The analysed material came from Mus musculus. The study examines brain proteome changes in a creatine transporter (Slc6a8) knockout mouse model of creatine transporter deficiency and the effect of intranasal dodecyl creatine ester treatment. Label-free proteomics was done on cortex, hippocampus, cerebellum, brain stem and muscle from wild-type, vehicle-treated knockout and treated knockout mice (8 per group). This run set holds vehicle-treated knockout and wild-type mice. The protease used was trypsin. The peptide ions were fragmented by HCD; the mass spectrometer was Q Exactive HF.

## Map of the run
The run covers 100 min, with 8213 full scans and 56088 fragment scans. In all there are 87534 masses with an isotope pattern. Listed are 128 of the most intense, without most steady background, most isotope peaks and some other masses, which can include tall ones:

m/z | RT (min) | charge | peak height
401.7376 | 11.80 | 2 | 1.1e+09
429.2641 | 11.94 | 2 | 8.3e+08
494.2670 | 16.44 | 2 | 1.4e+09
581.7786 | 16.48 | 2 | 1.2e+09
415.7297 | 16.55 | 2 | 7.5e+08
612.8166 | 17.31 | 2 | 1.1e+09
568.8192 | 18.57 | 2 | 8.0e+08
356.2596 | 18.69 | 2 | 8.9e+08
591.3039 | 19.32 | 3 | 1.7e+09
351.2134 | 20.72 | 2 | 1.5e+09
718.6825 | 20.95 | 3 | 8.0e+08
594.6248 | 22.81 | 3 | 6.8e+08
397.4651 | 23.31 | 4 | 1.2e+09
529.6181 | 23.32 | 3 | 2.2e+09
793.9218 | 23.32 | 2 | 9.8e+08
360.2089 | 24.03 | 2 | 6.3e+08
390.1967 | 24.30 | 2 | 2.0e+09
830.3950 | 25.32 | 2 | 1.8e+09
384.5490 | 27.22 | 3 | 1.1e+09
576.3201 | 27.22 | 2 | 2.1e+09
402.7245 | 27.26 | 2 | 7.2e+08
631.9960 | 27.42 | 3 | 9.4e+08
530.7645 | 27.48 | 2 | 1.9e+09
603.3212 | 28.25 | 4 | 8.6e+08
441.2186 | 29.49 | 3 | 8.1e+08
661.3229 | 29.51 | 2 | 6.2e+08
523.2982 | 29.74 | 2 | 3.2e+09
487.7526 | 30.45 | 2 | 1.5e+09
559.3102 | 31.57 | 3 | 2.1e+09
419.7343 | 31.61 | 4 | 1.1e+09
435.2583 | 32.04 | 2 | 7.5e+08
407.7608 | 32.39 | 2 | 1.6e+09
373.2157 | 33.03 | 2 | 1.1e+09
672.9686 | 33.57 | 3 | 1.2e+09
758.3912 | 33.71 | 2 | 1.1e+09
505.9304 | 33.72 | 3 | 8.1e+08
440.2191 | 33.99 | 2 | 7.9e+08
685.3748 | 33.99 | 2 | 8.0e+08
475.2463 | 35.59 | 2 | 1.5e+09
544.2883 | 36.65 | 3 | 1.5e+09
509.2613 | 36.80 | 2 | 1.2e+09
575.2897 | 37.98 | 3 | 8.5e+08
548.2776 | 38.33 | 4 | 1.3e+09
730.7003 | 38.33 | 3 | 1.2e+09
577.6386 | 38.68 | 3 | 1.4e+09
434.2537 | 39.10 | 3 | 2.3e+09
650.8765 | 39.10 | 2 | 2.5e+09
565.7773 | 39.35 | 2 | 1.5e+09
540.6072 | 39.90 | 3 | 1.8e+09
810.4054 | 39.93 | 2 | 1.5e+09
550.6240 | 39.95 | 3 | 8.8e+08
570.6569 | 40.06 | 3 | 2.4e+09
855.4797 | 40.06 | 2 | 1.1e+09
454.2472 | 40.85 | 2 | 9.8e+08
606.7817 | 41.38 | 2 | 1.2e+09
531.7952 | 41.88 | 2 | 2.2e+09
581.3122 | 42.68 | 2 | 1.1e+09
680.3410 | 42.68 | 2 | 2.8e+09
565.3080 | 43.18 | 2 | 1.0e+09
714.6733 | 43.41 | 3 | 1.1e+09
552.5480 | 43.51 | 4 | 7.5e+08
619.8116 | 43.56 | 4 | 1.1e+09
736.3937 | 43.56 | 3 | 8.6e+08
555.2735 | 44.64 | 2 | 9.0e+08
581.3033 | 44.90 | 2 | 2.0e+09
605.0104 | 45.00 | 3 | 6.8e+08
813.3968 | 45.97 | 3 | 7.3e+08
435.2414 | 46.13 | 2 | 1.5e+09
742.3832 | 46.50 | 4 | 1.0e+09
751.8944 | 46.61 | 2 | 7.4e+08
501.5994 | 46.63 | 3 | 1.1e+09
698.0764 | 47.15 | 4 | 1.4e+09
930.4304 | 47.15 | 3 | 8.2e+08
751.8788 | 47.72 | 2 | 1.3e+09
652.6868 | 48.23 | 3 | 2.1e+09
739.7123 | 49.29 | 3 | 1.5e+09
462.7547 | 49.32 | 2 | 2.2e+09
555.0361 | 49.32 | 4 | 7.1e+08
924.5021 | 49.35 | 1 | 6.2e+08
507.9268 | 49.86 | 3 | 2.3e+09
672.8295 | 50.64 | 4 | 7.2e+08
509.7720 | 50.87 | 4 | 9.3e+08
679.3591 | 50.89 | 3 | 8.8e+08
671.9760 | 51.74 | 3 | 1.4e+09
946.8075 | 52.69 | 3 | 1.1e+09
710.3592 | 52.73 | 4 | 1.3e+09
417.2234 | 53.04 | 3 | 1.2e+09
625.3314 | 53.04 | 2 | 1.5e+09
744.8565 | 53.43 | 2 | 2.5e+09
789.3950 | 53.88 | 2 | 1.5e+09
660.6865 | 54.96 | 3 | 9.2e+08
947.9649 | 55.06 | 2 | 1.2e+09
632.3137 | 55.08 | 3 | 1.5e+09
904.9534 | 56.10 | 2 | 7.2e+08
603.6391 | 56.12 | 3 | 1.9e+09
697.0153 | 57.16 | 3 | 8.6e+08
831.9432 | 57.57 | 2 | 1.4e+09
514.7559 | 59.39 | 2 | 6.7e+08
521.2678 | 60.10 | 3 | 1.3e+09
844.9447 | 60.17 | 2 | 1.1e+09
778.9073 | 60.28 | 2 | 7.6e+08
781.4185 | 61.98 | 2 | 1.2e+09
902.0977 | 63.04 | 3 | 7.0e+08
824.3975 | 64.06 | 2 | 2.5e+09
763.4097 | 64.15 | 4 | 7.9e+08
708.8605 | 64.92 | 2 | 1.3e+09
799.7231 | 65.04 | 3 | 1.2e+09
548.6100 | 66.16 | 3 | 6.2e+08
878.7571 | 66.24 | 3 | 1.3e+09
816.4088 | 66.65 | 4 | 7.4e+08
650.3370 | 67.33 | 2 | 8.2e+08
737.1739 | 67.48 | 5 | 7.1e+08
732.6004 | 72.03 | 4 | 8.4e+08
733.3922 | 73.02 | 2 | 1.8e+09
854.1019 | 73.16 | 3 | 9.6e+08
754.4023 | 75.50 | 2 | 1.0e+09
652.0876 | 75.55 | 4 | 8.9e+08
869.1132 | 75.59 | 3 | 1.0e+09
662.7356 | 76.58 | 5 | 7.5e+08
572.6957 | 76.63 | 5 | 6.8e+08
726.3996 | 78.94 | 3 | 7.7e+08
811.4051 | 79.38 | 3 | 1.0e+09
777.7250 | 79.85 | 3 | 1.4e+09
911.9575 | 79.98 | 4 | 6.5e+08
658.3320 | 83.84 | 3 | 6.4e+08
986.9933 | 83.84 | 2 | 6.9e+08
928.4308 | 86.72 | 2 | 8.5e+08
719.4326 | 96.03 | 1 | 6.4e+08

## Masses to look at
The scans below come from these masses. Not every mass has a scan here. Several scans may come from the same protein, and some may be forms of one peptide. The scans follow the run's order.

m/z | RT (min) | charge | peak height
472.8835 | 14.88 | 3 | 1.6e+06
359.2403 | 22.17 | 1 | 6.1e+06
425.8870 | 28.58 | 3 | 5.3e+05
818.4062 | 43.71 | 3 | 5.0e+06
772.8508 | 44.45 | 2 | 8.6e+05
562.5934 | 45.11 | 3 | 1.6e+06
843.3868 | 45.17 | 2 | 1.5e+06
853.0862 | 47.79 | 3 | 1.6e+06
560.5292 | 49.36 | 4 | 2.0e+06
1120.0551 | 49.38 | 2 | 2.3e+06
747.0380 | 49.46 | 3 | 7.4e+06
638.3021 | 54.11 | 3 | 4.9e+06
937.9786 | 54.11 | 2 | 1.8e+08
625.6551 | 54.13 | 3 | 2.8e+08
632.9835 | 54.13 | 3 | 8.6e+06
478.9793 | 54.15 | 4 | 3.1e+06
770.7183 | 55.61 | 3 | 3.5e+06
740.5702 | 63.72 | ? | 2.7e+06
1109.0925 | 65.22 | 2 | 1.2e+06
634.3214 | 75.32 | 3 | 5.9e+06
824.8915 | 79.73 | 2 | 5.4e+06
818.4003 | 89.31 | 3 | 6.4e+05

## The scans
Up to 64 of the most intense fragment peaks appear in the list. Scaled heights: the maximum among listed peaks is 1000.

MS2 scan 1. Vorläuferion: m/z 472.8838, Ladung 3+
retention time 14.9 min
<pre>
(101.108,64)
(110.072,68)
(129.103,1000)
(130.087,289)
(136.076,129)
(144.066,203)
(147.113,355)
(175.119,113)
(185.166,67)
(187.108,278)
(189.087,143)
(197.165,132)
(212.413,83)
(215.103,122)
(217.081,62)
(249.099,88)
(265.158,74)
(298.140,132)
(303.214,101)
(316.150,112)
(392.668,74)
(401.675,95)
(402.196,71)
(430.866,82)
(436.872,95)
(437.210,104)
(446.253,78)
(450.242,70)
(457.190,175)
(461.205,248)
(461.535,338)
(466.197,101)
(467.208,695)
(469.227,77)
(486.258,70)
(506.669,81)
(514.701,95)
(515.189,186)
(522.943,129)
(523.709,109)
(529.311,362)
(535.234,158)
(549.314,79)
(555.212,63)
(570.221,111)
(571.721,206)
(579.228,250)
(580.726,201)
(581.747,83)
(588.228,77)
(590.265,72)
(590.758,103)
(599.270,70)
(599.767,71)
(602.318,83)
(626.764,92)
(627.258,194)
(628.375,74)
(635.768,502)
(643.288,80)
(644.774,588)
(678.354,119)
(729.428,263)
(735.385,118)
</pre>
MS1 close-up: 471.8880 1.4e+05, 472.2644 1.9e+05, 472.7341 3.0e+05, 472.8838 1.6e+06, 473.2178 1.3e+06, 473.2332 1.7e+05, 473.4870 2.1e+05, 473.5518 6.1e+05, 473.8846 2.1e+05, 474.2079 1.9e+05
Interpreted peaks:
147.11: y1
401.68: y6^2+
466.20: y7^2+
523.71: y8^2+
588.23: y9^2+
644.77: y10^2+
486.26: b4
571.72: b9^2+
635.77: b10^2+
129.10: y1-H2O
130.09: y1-NH3
392.67: y6-H2O^2+
457.19: y7-H2O^2+
514.70: y8-H2O^2+
579.23: y9-H2O^2+
469.23: b4-NH3
506.67: b8-NH3^2+
626.76: b10-H2O^2+
627.26: b10-NH3^2+
101.11: a1
467.21: prec-NH3^3+
Likeliest peptide: KLEDEC(cam)SELKK plus a calcium ion in place of two protons (+37.947 Da), site not determined, probability 0.90
From: Myosin-4 (Myh4, Q5SX39) (or a close relative)

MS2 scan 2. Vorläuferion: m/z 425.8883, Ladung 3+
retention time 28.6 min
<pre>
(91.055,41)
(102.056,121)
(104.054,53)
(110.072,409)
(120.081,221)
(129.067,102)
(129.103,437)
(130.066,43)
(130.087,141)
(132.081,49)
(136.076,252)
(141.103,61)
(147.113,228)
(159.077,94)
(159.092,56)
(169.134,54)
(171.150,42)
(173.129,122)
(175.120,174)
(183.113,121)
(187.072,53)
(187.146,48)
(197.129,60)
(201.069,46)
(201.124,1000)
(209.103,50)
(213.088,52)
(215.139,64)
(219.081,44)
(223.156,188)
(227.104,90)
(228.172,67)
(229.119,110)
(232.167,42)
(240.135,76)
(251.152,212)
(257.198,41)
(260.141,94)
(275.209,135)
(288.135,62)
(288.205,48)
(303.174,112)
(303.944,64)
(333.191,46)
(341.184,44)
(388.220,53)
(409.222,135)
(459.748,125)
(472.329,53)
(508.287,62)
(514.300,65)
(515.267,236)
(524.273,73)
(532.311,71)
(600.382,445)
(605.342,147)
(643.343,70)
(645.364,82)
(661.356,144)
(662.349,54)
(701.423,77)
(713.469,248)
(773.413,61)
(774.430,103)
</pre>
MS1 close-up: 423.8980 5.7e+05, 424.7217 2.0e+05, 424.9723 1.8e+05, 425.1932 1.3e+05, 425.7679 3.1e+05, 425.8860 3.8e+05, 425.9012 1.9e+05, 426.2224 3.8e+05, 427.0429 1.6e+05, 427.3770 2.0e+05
Interpreted peaks:
147.11: y1
275.21: y2
532.31: y4
661.36: y5
774.43: y6
459.75: y8^2+
524.27: y9^2+
229.12: b2
129.10: y1-H2O
130.09: y1-NH3
257.20: y2-H2O
514.30: y4-H2O
643.34: y5-H2O
515.27: y9-H2O^2+
201.12: a2
102.06: imm. E
Likeliest peptide: DLEGSLEQEKK, probability 0.99
From: Myosin-4 (Myh4, Q5SX39) (or a close relative)

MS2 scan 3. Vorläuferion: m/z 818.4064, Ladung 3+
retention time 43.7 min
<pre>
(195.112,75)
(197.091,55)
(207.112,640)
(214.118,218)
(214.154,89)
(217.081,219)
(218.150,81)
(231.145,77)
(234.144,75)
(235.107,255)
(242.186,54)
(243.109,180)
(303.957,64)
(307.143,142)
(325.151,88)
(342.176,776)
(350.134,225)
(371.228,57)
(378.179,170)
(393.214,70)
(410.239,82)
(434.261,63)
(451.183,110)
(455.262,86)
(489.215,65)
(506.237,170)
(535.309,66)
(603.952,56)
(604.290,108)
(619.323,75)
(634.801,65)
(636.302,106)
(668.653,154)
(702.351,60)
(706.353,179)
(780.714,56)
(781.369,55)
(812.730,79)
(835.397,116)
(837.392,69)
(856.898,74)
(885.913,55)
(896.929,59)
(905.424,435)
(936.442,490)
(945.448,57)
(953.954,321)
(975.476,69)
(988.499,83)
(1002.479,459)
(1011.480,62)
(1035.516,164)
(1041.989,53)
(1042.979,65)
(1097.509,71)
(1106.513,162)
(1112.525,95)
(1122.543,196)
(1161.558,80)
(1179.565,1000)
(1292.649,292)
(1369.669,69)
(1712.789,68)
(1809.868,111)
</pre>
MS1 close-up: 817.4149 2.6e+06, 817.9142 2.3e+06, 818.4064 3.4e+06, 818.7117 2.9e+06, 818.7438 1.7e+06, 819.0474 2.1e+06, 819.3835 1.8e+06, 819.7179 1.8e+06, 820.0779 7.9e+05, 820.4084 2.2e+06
Interpreted peaks:
218.15: y2
781.37: y14^2+
1041.99: y18^2+
1106.51: y19^2+
780.71: y20^3+
242.19: b2
371.23: b3
1097.51: y19-H2O^2+
1161.56: y20-H2O^2+
234.14: b4-NH3^2+
812.73: prec-NH3^3+
Likeliest peptide: IKELTERAEDEEEINAELTAK, carrying a sodium ion in place of a proton (+21.982 Da) at an undetermined site, probability 0.40
From: Myosin-4 (Myh4, Q5SX39), if the peptide is right

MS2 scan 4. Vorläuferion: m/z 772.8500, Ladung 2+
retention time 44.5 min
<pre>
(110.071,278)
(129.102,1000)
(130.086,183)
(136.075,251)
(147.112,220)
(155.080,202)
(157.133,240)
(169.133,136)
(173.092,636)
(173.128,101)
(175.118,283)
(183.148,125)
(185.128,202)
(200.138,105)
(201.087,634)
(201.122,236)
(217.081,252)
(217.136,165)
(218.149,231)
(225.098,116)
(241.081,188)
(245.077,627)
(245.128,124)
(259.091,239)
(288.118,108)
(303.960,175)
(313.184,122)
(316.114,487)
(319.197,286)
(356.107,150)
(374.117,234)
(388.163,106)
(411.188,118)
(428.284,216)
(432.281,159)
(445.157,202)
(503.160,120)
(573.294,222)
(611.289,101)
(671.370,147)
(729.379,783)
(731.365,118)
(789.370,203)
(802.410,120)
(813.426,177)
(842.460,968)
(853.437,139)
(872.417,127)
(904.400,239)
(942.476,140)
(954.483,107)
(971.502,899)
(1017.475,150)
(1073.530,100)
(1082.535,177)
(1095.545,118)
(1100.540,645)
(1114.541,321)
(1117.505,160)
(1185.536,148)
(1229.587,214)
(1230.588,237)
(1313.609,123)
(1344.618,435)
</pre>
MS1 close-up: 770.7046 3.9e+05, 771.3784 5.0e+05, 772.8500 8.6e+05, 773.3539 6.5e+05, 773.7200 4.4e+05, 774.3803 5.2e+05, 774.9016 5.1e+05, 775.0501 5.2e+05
Interpreted peaks:
147.11: y1
218.15: y2
319.20: y3
432.28: y4
729.38: y7
842.46: y8
971.50: y9
1100.54: y10
1229.59: y11
1344.62: y12
201.09: b2
316.11: b3
445.16: b4
129.10: y1-H2O
130.09: y1-NH3
200.14: y2-H2O
201.12: y2-NH3
954.48: y9-NH3
1082.54: y10-H2O
173.09: a2
288.12: a3
217.08: internal ED-CO
241.08: internal EE-H2O
245.08: internal ED
259.09: internal EE
356.11: internal EDE-H2O
374.12: internal EDE
411.19: internal EIN(-nh3)A
503.16: internal EDEE
1230.59: y11 iso1
Likeliest peptide: AEDEEEIN(-nh3)AELTAK, probability 0.70
From: Myosin-4 (Myh4, Q5SX39) (or a close relative), if the peptide is right

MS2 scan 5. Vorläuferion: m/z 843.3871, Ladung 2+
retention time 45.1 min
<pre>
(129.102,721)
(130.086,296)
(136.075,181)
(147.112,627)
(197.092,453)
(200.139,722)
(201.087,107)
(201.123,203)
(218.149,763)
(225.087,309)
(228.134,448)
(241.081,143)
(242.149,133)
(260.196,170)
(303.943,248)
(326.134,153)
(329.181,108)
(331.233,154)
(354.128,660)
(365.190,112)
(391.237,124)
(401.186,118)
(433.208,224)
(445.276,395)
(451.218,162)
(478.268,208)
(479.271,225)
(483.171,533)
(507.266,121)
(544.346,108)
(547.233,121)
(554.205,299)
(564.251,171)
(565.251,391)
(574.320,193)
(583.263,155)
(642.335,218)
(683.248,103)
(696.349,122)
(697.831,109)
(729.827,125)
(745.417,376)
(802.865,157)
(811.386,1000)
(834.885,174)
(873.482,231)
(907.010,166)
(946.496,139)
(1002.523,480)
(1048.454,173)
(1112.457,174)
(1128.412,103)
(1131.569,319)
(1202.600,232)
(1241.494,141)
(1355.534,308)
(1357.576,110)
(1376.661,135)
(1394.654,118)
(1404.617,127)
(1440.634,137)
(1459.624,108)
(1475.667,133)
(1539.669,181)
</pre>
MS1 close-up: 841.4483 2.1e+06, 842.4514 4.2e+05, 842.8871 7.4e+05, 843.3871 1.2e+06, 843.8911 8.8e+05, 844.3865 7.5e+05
Interpreted peaks:
147.11: y1
218.15: y2
331.23: y3
445.28: y4
574.32: y5
729.83: y13^2+
228.13: b2
329.18: b3
1112.46: b10
1241.49: b11
1355.53: b12
1539.67: b14
129.10: y1-H2O
130.09: y1-NH3
201.12: y2-NH3
1440.63: y13-H2O
1048.45: b10-CH4SO
1404.62: b13-CH4SO
1475.67: b14-CH4SO
200.14: a2
811.39: prec-CH4SO^2+
242.15: internal AGL
Likeliest peptide: NLTEEM(ox)AGLDENIAK, carrying a sodium ion in place of a proton (+21.982 Da) at an undetermined site, probability 0.90
From: Myosin-4 (Myh4, Q5SX39) (or a close relative)

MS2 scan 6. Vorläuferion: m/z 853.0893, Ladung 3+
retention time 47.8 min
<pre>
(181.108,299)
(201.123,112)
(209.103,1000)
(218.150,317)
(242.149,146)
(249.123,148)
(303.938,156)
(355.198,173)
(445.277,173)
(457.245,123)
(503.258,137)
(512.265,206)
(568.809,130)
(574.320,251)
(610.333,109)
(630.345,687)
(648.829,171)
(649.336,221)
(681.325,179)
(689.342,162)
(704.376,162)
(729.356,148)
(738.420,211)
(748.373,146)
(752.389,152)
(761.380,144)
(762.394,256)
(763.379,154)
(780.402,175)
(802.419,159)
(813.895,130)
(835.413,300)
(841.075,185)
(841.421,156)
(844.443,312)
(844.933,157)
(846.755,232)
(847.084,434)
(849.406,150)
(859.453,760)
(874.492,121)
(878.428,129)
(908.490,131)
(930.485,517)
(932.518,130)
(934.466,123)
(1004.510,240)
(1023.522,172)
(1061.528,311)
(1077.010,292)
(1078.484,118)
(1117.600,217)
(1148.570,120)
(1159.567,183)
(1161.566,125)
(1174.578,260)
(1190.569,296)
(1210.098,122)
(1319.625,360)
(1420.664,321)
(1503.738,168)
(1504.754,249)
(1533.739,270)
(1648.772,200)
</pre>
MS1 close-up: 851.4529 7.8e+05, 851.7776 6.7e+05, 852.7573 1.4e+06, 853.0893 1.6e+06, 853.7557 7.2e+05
Interpreted peaks:
218.15: y2
445.28: y4
574.32: y5
689.34: y6
802.42: y7
859.45: y8
930.49: y9
1061.53: y10
1190.57: y11
1319.63: y12
1420.66: y13
1533.74: y14
1648.77: y15
1174.58: y21^2+
1210.10: y22^2+
209.10: b2
681.33: b6
780.40: b7
908.49: b8
1023.52: b9
512.27: b9^2+
568.81: b10^2+
748.37: b13^2+
813.90: b14^2+
849.41: b15^2+
934.47: b17^2+
201.12: y2-NH3
762.39: b7-H2O
763.38: b7-NH3
503.26: b9-H2O^2+
610.33: b11-H2O^2+
1161.57: b21-NH3^2+
181.11: a2
846.76: prec-H2O^3+
847.08: prec-NH3^3+
242.15: internal AGL
Likeliest peptide: HATENKVKN(deam)LTEEMAGLDENIAK via the M+1 peak, probability 0.90
From: Myosin-4 (Myh4, Q5SX39) (or a close relative)

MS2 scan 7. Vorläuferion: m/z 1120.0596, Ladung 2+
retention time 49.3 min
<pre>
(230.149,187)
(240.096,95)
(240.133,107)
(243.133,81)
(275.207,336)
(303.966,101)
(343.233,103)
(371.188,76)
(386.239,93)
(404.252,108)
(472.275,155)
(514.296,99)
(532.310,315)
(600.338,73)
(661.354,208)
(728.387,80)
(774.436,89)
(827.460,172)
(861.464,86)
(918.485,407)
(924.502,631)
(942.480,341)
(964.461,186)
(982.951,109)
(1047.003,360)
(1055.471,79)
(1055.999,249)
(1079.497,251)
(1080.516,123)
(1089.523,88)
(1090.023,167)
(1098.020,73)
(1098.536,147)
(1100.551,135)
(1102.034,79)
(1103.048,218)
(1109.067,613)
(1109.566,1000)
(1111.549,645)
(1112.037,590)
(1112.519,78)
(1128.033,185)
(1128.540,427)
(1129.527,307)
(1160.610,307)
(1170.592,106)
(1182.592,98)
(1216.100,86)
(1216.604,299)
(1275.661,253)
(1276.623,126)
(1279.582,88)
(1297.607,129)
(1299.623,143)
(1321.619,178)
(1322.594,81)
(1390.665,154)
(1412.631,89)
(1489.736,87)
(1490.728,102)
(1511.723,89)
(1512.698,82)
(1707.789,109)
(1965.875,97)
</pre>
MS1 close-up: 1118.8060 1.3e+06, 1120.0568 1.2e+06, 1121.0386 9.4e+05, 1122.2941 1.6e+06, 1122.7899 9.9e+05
Against scan 2, this peptide measures about 963.46 Da heavier. Recurring here: scan 2's y2, y4, y5 and y6.
Interpreted peaks:
275.21: y2
404.25: y3
532.31: y4
661.35: y5
774.44: y6
861.46: y7
918.49: y8
1182.59: y10
1297.61: y11
1412.63: y12
1511.72: y13
230.15: b2
343.23: b3
472.28: b4
600.34: b5
728.39: b6
827.46: b7
942.48: b8
1170.59: b10
1321.62: b11
1707.79: b15
982.95: b17^2+
1047.00: b18^2+
386.24: y3-H2O
514.30: y4-H2O
1111.55: prec-NH3^2+
Likeliest peptide: TKLEQQVDDLEGSLEQEKK with a sodium ion in place of a proton (+21.982 Da); the site is not settled, probability 0.90
From: Myosin-4 (Myh4, Q5SX39) (or a close relative)

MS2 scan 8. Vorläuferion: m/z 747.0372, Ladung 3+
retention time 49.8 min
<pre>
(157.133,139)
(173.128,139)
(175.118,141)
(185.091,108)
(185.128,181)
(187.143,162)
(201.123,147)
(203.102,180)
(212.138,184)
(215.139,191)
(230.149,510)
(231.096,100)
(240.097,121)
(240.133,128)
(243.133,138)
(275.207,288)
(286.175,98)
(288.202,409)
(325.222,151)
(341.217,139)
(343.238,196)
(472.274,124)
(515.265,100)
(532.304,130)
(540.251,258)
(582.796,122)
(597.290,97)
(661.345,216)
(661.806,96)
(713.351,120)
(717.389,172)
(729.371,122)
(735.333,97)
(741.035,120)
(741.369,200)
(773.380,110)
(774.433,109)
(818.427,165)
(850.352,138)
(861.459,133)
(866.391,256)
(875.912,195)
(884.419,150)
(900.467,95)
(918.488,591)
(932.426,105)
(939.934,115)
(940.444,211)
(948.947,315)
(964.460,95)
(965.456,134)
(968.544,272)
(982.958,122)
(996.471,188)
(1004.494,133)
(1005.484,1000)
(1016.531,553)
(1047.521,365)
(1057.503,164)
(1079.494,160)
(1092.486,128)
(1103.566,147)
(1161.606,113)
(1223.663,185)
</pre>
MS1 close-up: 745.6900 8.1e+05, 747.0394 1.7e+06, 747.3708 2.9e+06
Same neutral mass as scan 7, in a different charge state. A modification may sit on another residue here, which would move the fragments between the two sites. The peaks in common include that scan's b4, b17^2+, y2, y4, y5, y6, y7 and y8.
Interpreted peaks:
275.21: y2
532.30: y4
661.35: y5
774.43: y6
861.46: y7
918.49: y8
1047.52: y9
884.42: y15^2+
948.95: y16^2+
1005.48: y17^2+
713.35: y18^3+
230.15: b2
343.24: b3
472.27: b4
964.46: b8
1079.49: b9
540.25: b9^2+
982.96: b17^2+
900.47: y8-H2O
515.27: y9-H2O^2+
875.91: y15-NH3^2+
939.93: y16-H2O^2+
996.47: y17-H2O^2+
212.14: b2-H2O
325.22: b3-H2O
741.04: prec-H2O^3+
741.37: prec-NH3^3+
173.13: internal SL-CO
201.12: internal SL
215.14: internal LE-CO
243.13: internal LE
940.44: y16-H2O^2+ iso1
Likeliest peptide: TKLEQQVDDLEGSLEQEKK, carrying a sodium ion in place of a proton (+21.982 Da) at an undetermined site, probability 0.90
From: Myosin-4 (Myh4, Q5SX39) (or a close relative)

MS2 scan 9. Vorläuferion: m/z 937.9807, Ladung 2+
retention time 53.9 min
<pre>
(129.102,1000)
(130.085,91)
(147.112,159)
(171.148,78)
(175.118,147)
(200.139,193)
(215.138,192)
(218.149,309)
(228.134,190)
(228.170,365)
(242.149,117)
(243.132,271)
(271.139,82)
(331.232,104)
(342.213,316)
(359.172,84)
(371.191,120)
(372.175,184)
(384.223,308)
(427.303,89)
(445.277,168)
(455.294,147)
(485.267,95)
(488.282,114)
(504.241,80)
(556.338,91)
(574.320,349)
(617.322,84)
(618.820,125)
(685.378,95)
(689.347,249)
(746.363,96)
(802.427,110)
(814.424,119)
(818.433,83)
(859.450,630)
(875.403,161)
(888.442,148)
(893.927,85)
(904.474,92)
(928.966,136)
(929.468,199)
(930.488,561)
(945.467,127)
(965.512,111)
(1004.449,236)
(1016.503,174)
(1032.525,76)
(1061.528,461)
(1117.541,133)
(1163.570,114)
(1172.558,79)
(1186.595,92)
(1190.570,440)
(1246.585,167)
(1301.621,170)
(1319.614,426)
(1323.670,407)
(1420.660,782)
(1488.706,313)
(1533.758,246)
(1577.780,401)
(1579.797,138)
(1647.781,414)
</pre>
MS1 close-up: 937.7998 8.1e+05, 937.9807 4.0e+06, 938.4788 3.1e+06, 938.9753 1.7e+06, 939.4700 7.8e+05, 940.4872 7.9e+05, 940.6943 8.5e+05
Relative to scan 5, the neutral mass is about 189.19 Da heavier. The peaks in common include that scan's y1, y2, y3, y4 and y5. Shifted by that mass: scan 5's b10 to 1301.62 (b12 here).
Interpreted peaks:
147.11: y1
218.15: y2
331.23: y3
445.28: y4
574.32: y5
689.35: y6
802.43: y7
859.45: y8
930.49: y9
1061.53: y10
1190.57: y11
1319.61: y12
1420.66: y13
1533.76: y14
1647.78: y15
888.44: y16^2+
228.17: b2
342.21: b3
455.29: b4
556.34: b5
685.38: b6
814.42: b7
945.47: b8
1016.50: b9
1186.60: b11
1301.62: b12
129.10: y1-H2O
130.09: y1-NH3
200.14: y2-H2O
1172.56: y11-H2O
427.30: a4
928.97: prec-H2O^2+
929.47: prec-NH3^2+
215.14: internal LT
228.13: internal NL
242.15: internal AGL
Likeliest peptide: VKNLTEEMAGLDENIAK, probability 0.99
From: Myosin-4 (Myh4, Q5SX39) (or a close relative)

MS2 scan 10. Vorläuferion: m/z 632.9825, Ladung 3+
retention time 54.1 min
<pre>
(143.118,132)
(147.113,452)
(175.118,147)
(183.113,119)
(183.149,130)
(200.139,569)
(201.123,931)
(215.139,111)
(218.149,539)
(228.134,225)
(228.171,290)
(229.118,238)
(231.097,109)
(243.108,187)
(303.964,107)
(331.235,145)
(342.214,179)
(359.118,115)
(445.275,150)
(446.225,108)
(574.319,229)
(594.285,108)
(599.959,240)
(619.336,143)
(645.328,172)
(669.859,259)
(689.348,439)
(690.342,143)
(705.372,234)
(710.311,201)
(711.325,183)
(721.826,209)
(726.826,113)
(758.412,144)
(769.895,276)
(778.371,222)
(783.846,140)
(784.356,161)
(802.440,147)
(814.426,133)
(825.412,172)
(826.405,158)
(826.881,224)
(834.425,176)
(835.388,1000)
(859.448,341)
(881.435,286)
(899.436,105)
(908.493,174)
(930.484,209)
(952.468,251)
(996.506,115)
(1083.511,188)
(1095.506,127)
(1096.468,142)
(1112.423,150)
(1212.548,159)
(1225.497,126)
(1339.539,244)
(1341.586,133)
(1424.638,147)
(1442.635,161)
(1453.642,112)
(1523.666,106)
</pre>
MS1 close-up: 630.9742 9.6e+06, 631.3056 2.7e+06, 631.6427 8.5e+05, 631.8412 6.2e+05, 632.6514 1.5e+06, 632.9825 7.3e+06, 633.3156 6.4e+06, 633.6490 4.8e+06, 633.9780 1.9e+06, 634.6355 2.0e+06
Interpreted peaks: nothing assigned
Likeliest peptide: no confident match

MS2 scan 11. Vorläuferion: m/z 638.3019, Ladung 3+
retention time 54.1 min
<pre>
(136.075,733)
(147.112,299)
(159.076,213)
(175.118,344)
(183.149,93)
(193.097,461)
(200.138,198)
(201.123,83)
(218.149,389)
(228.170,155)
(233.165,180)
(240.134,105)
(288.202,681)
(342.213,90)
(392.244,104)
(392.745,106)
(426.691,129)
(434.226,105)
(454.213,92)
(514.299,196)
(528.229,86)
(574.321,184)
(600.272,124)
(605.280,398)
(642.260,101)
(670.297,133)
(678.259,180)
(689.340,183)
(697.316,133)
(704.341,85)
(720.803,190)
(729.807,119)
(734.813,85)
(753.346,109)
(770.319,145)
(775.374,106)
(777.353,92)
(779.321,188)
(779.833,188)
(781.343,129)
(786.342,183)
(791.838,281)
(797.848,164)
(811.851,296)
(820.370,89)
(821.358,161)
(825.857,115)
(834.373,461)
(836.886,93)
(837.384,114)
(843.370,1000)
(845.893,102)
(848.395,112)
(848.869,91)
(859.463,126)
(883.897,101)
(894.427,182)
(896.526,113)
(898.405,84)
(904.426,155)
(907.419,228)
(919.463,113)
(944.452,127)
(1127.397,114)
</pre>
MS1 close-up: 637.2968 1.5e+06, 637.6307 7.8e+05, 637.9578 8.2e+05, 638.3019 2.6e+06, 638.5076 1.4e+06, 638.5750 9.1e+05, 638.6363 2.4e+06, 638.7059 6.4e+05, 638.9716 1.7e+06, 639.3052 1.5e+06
Compared with scan 9, this peptide measures about 37.94 Da heavier. Shared peaks include scan 9's b2, b3, y1, y2, y5 and y6. Shifted by that mass, divided by the ion's charge: scan 9's y16^2+ to 907.42.
Interpreted peaks:
147.11: y1
218.15: y2
574.32: y5
689.34: y6
729.81: y13^2+
786.34: y14^2+
843.37: y15^2+
907.42: y16^2+
605.28: y16^3+
228.17: b2
342.21: b3
426.69: b7^2+
670.30: b12^2+
734.81: b13^2+
791.84: b14^2+
883.90: b16^2+
200.14: y2-H2O
201.12: y2-NH3
720.80: y13-H2O^2+
898.41: y16-H2O^2+
834.37: b7-H2O
Likeliest peptide: VKNLTEEMAGLDENIAK and a calcium ion in place of two protons (+37.947 Da), position not fixed by the fragments, probability 0.90
From: Myosin-4 (Myh4, Q5SX39) (or a close relative)

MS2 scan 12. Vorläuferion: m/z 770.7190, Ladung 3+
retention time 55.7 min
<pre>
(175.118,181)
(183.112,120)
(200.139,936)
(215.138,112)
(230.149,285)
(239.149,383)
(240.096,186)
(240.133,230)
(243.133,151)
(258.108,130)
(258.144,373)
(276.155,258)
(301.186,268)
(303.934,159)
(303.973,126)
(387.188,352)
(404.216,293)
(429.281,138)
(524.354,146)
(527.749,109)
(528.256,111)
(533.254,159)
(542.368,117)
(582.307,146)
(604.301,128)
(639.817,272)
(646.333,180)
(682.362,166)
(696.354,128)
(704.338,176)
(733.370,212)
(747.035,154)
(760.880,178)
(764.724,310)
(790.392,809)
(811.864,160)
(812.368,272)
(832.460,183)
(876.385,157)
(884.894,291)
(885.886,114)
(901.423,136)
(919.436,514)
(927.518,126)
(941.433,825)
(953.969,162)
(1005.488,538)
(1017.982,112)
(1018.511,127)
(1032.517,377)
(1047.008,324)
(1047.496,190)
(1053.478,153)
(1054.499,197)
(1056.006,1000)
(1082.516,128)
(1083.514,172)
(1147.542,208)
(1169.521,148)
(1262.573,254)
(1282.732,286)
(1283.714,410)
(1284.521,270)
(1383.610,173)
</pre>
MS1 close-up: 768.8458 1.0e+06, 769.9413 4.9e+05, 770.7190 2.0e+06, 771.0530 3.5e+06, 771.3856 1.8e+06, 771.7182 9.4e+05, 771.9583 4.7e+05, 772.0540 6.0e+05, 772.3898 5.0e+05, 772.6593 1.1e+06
Interpreted peaks:
276.16: y2
404.22: y3
533.25: y4
646.33: y5
733.37: y6
790.39: y7
919.44: y8
1032.52: y9
1147.54: y10
1383.61: y12
884.89: y15^2+
941.43: y16^2+
1005.49: y17^2+
1056.01: y18^2+
704.34: y18^3+
747.04: y19^3+
200.14: b2
301.19: b3
429.28: b4
542.37: b5
927.52: b8
582.31: b10^2+
639.82: b11^2+
696.35: b12^2+
760.88: b13^2+
953.97: b17^2+
1082.52: b19^2+
258.14: y2-H2O
387.19: y3-NH3
901.42: y8-H2O
811.86: y14-NH3^2+
876.39: y15-NH3^2+
1047.01: y18-H2O^2+
1047.50: y18-NH3^2+
183.11: b2-NH3
524.35: b5-H2O
764.72: prec-H2O^3+
215.14: internal LE-CO
230.15: internal KT
240.10: internal EQ-H2O
243.13: internal LE
258.11: internal EQ
812.37: y14-NH3^2+ iso1
Likeliest peptide: AKTKLEQQVDDLEGSLEQEK plus a sodium ion in place of a proton (+21.982 Da), site not determined, probability 0.90
From: Myosin-4 (Myh4, Q5SX39) (or a close relative)

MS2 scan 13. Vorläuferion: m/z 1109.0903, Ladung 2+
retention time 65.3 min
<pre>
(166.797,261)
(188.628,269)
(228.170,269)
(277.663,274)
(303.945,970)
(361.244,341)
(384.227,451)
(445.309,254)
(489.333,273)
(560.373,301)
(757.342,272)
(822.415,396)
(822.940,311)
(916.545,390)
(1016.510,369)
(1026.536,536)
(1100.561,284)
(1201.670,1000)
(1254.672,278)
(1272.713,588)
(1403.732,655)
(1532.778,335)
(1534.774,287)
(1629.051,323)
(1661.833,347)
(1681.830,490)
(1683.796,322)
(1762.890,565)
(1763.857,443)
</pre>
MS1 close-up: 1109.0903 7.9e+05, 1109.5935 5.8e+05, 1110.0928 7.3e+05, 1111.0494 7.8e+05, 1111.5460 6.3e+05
Against scan 9, the neutral mass is about 342.22 Da heavier. The peaks in common include scan 9's b2 and b9. Moved by the same mass: scan 9's y1 to 489.33 (y4 here), y2 to 560.37 (y5 here), y5 to 916.55 (y8 here), y8 to 1201.67 (y11 here), y9 to 1272.71 (y12 here).
Interpreted peaks:
361.24: y3
489.33: y4
560.37: y5
916.55: y8
1201.67: y11
1272.71: y12
1403.73: y13
1532.78: y14
1661.83: y15
1762.89: y16
228.17: b2
1016.51: b9
822.42: y15-H2O^2+
1100.56: prec-NH3^2+
Likeliest peptide: VKNLTEEMAGLDENIAKLTK, probability 0.99
From: Myosin-4 (Myh4, Q5SX39) (or a close relative)

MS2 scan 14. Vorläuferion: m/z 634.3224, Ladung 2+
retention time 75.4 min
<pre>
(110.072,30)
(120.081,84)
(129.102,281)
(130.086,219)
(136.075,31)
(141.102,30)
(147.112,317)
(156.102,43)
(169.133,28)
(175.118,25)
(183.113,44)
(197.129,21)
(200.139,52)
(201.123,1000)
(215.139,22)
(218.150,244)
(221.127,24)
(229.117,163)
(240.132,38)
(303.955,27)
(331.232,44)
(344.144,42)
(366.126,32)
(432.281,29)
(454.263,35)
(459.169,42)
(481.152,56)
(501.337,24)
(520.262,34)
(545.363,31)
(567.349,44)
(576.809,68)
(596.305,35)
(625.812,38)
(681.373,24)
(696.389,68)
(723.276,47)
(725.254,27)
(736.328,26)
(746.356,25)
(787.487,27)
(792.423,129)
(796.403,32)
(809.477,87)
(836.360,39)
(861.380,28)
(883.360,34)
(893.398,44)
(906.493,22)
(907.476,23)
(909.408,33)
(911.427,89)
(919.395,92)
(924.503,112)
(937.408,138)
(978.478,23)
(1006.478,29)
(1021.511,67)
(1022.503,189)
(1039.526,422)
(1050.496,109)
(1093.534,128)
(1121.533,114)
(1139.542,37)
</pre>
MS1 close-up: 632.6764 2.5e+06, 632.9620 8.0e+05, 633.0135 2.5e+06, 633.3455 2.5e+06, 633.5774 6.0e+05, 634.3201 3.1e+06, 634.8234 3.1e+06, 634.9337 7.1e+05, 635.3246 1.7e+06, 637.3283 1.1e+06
Interpreted peaks:
147.11: y1
218.15: y2
331.23: y3
432.28: y4
545.36: y5
696.39: y6
809.48: y7
924.50: y8
1039.53: y9
520.26: y9^2+
576.81: y10^2+
229.12: b2
344.14: b3
459.17: b4
723.28: b6
836.36: b7
937.41: b8
1050.50: b9
1121.53: b10
129.10: y1-H2O
130.09: y1-NH3
200.14: y2-H2O
906.49: y8-H2O
907.48: y8-NH3
1021.51: y9-H2O
1022.50: y9-NH3
919.40: b8-H2O
201.12: a2
1093.53: a10
625.81: prec-NH3^2+
197.13: internal LT-H2O
215.14: internal LT
Likeliest peptide: DIDDLELTLAK with a sodium ion in place of a proton (+21.982 Da); the site is not settled, probability 0.90
From: Myosin-4 (Myh4, Q5SX39) (or a close relative)

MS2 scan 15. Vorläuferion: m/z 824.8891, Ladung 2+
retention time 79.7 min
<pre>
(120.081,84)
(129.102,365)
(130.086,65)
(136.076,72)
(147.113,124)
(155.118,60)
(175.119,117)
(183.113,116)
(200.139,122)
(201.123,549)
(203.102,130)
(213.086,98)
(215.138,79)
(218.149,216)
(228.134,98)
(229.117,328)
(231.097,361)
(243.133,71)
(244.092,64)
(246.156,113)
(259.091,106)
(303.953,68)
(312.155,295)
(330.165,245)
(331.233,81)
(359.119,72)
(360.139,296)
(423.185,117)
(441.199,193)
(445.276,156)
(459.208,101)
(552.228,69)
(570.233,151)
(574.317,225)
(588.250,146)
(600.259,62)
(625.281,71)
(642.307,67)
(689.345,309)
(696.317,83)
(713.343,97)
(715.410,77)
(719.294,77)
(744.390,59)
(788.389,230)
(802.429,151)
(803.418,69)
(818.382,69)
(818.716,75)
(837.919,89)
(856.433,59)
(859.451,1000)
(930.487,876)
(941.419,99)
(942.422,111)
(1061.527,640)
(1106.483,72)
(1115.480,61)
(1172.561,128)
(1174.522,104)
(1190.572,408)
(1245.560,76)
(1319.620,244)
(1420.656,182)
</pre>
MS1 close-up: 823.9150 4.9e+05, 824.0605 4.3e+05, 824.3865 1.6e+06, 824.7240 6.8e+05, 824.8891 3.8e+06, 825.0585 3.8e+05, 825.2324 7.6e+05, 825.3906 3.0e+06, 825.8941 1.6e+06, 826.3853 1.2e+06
Compared with scan 9, this peptide measures about 226.18 Da lighter. The peaks in common include scan 9's y6, y7, y8, y9, y10, y11, y12 and y13. Moved by the same mass: that scan's b4 to 229.12 (b2 here), b7 to 588.25 (b5 here), b8 to 719.29 (b6 here).
Interpreted peaks:
147.11: y1
218.15: y2
331.23: y3
445.28: y4
574.32: y5
689.35: y6
802.43: y7
859.45: y8
930.49: y9
1061.53: y10
1190.57: y11
1319.62: y12
1420.66: y13
229.12: b2
330.17: b3
459.21: b4
588.25: b5
719.29: b6
129.10: y1-H2O
130.09: y1-NH3
200.14: y2-H2O
1172.56: y11-H2O
312.16: b3-H2O
441.20: b4-H2O
942.42: b9-H2O
201.12: a2
203.10: internal TE-CO
213.09: internal TE-H2O
215.14: internal LT
228.13: internal NI
231.10: internal TE
244.09: internal EN
259.09: internal EE
359.12: internal DEN
360.14: internal TEE
Likeliest peptide: N(deam)LTEEMAGLDENIAK, probability 0.99
From: Myosin-4 (Myh4, Q5SX39) (or a close relative)

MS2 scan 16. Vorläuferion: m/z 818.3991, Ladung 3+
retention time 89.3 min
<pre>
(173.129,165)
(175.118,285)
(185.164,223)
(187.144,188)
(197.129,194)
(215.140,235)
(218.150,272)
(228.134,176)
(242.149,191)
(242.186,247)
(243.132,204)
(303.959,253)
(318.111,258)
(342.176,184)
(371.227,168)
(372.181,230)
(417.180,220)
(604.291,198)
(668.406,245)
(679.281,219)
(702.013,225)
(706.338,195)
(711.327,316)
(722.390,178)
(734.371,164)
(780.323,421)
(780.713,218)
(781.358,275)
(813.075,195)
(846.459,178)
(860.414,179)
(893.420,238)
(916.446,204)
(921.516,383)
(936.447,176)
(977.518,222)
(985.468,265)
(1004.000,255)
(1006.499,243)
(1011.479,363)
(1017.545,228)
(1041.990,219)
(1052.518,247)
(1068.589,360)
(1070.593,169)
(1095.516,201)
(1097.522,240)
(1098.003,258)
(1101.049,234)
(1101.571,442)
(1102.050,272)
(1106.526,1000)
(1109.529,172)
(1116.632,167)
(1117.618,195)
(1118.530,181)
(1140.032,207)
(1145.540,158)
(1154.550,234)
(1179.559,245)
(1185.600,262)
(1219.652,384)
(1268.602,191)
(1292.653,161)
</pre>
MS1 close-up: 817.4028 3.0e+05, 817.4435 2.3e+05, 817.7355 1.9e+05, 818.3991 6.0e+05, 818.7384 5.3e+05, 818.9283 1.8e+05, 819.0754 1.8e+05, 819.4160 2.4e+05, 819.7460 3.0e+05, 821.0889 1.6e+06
Interpreted peaks:
218.15: y2
1268.60: y11
985.47: y17^2+
1041.99: y18^2+
1106.53: y19^2+
780.71: y20^3+
242.19: b2
371.23: b3
1070.59: b9
1185.60: b10
1011.48: b17^2+
1118.53: b19^2+
1097.52: y19-H2O^2+
1098.00: y19-NH3^2+
1109.53: b19-H2O^2+
1145.54: b20-NH3^2+
Likeliest peptide: IKELTERAEDEEEINAELTAK and a sodium ion in place of a proton (+21.982 Da), position not fixed by the fragments, probability 0.30
From: Myosin-4 (Myh4, Q5SX39), if the peptide is right

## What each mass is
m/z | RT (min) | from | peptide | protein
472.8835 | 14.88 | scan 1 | KLEDEC(cam)SELKK plus a calcium ion in place of two protons (+37.947 Da), site not determined | Myh4 (or a close relative)
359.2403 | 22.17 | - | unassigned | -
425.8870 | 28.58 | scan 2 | DLEGSLEQEKK | Myh4 (or a close relative)
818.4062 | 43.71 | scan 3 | IKELTERAEDEEEINAELTAK with a sodium ion in place of a proton (+21.982 Da) (unlocalised) (only a guess) | Myh4, if the peptide is right
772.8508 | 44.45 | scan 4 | AEDEEEIN(-nh3)AELTAK (uncertain) | Myh4 (or a close relative), if the peptide is right
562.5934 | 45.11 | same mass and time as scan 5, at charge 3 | NLTEEM(ox)AGLDENIAK plus a sodium ion in place of a proton (+21.982 Da), site not determined | Myh4 (or a close relative)
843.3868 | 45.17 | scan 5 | NLTEEM(ox)AGLDENIAK plus a sodium ion in place of a proton (+21.982 Da), site not determined | Myh4 (or a close relative)
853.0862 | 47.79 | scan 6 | HATENKVKN(deam)LTEEMAGLDENIAK via the M+1 peak | Myh4 (or a close relative)
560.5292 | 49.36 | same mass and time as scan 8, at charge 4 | TKLEQQVDDLEGSLEQEKK plus a sodium ion in place of a proton (+21.982 Da), site not determined | Myh4 (or a close relative)
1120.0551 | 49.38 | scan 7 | TKLEQQVDDLEGSLEQEKK, carrying a sodium ion in place of a proton (+21.982 Da) at an undetermined site | Myh4 (or a close relative)
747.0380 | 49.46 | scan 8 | TKLEQQVDDLEGSLEQEKK and a sodium ion in place of a proton (+21.982 Da), position not fixed by the fragments | Myh4 (or a close relative)
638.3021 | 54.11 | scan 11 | VKNLTEEMAGLDENIAK plus a calcium ion in place of two protons (+37.947 Da), site not determined | Myh4 (or a close relative)
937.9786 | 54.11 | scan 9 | VKNLTEEMAGLDENIAK | Myh4 (or a close relative)
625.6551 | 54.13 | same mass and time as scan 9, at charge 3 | VKNLTEEMAGLDENIAK | Myh4 (or a close relative)
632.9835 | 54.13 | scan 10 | unassigned | -
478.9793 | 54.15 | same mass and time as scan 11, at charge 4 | VKNLTEEMAGLDENIAK with a calcium ion in place of two protons (+37.947 Da); the site is not settled | Myh4 (or a close relative)
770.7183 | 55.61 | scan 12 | AKTKLEQQVDDLEGSLEQEK plus a sodium ion in place of a proton (+21.982 Da), site not determined | Myh4 (or a close relative)
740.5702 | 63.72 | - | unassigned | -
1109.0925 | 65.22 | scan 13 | VKNLTEEMAGLDENIAKLTK | Myh4 (or a close relative)
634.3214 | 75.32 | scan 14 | DIDDLELTLAK with a sodium ion in place of a proton (+21.982 Da); the site is not settled | Myh4 (or a close relative)
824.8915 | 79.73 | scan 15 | N(deam)LTEEMAGLDENIAK | Myh4 (or a close relative)
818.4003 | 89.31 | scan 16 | IKELTERAEDEEEINAELTAK with a sodium ion in place of a proton (+21.982 Da); the site is not settled (only a guess) | Myh4, if the peptide is right

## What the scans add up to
- Scans 1, 2, 5, 6, 7, 8, 9, 11, 12, 13, 14 and 15: 9 peptides of Myosin-4 (Myh4, Q5SX39). These scans cover residues 946-967, 973-998 and 1027-1047 of its 1939 residues. Each could also come from a close relative. Scans 3, 4 and 16 may belong here too.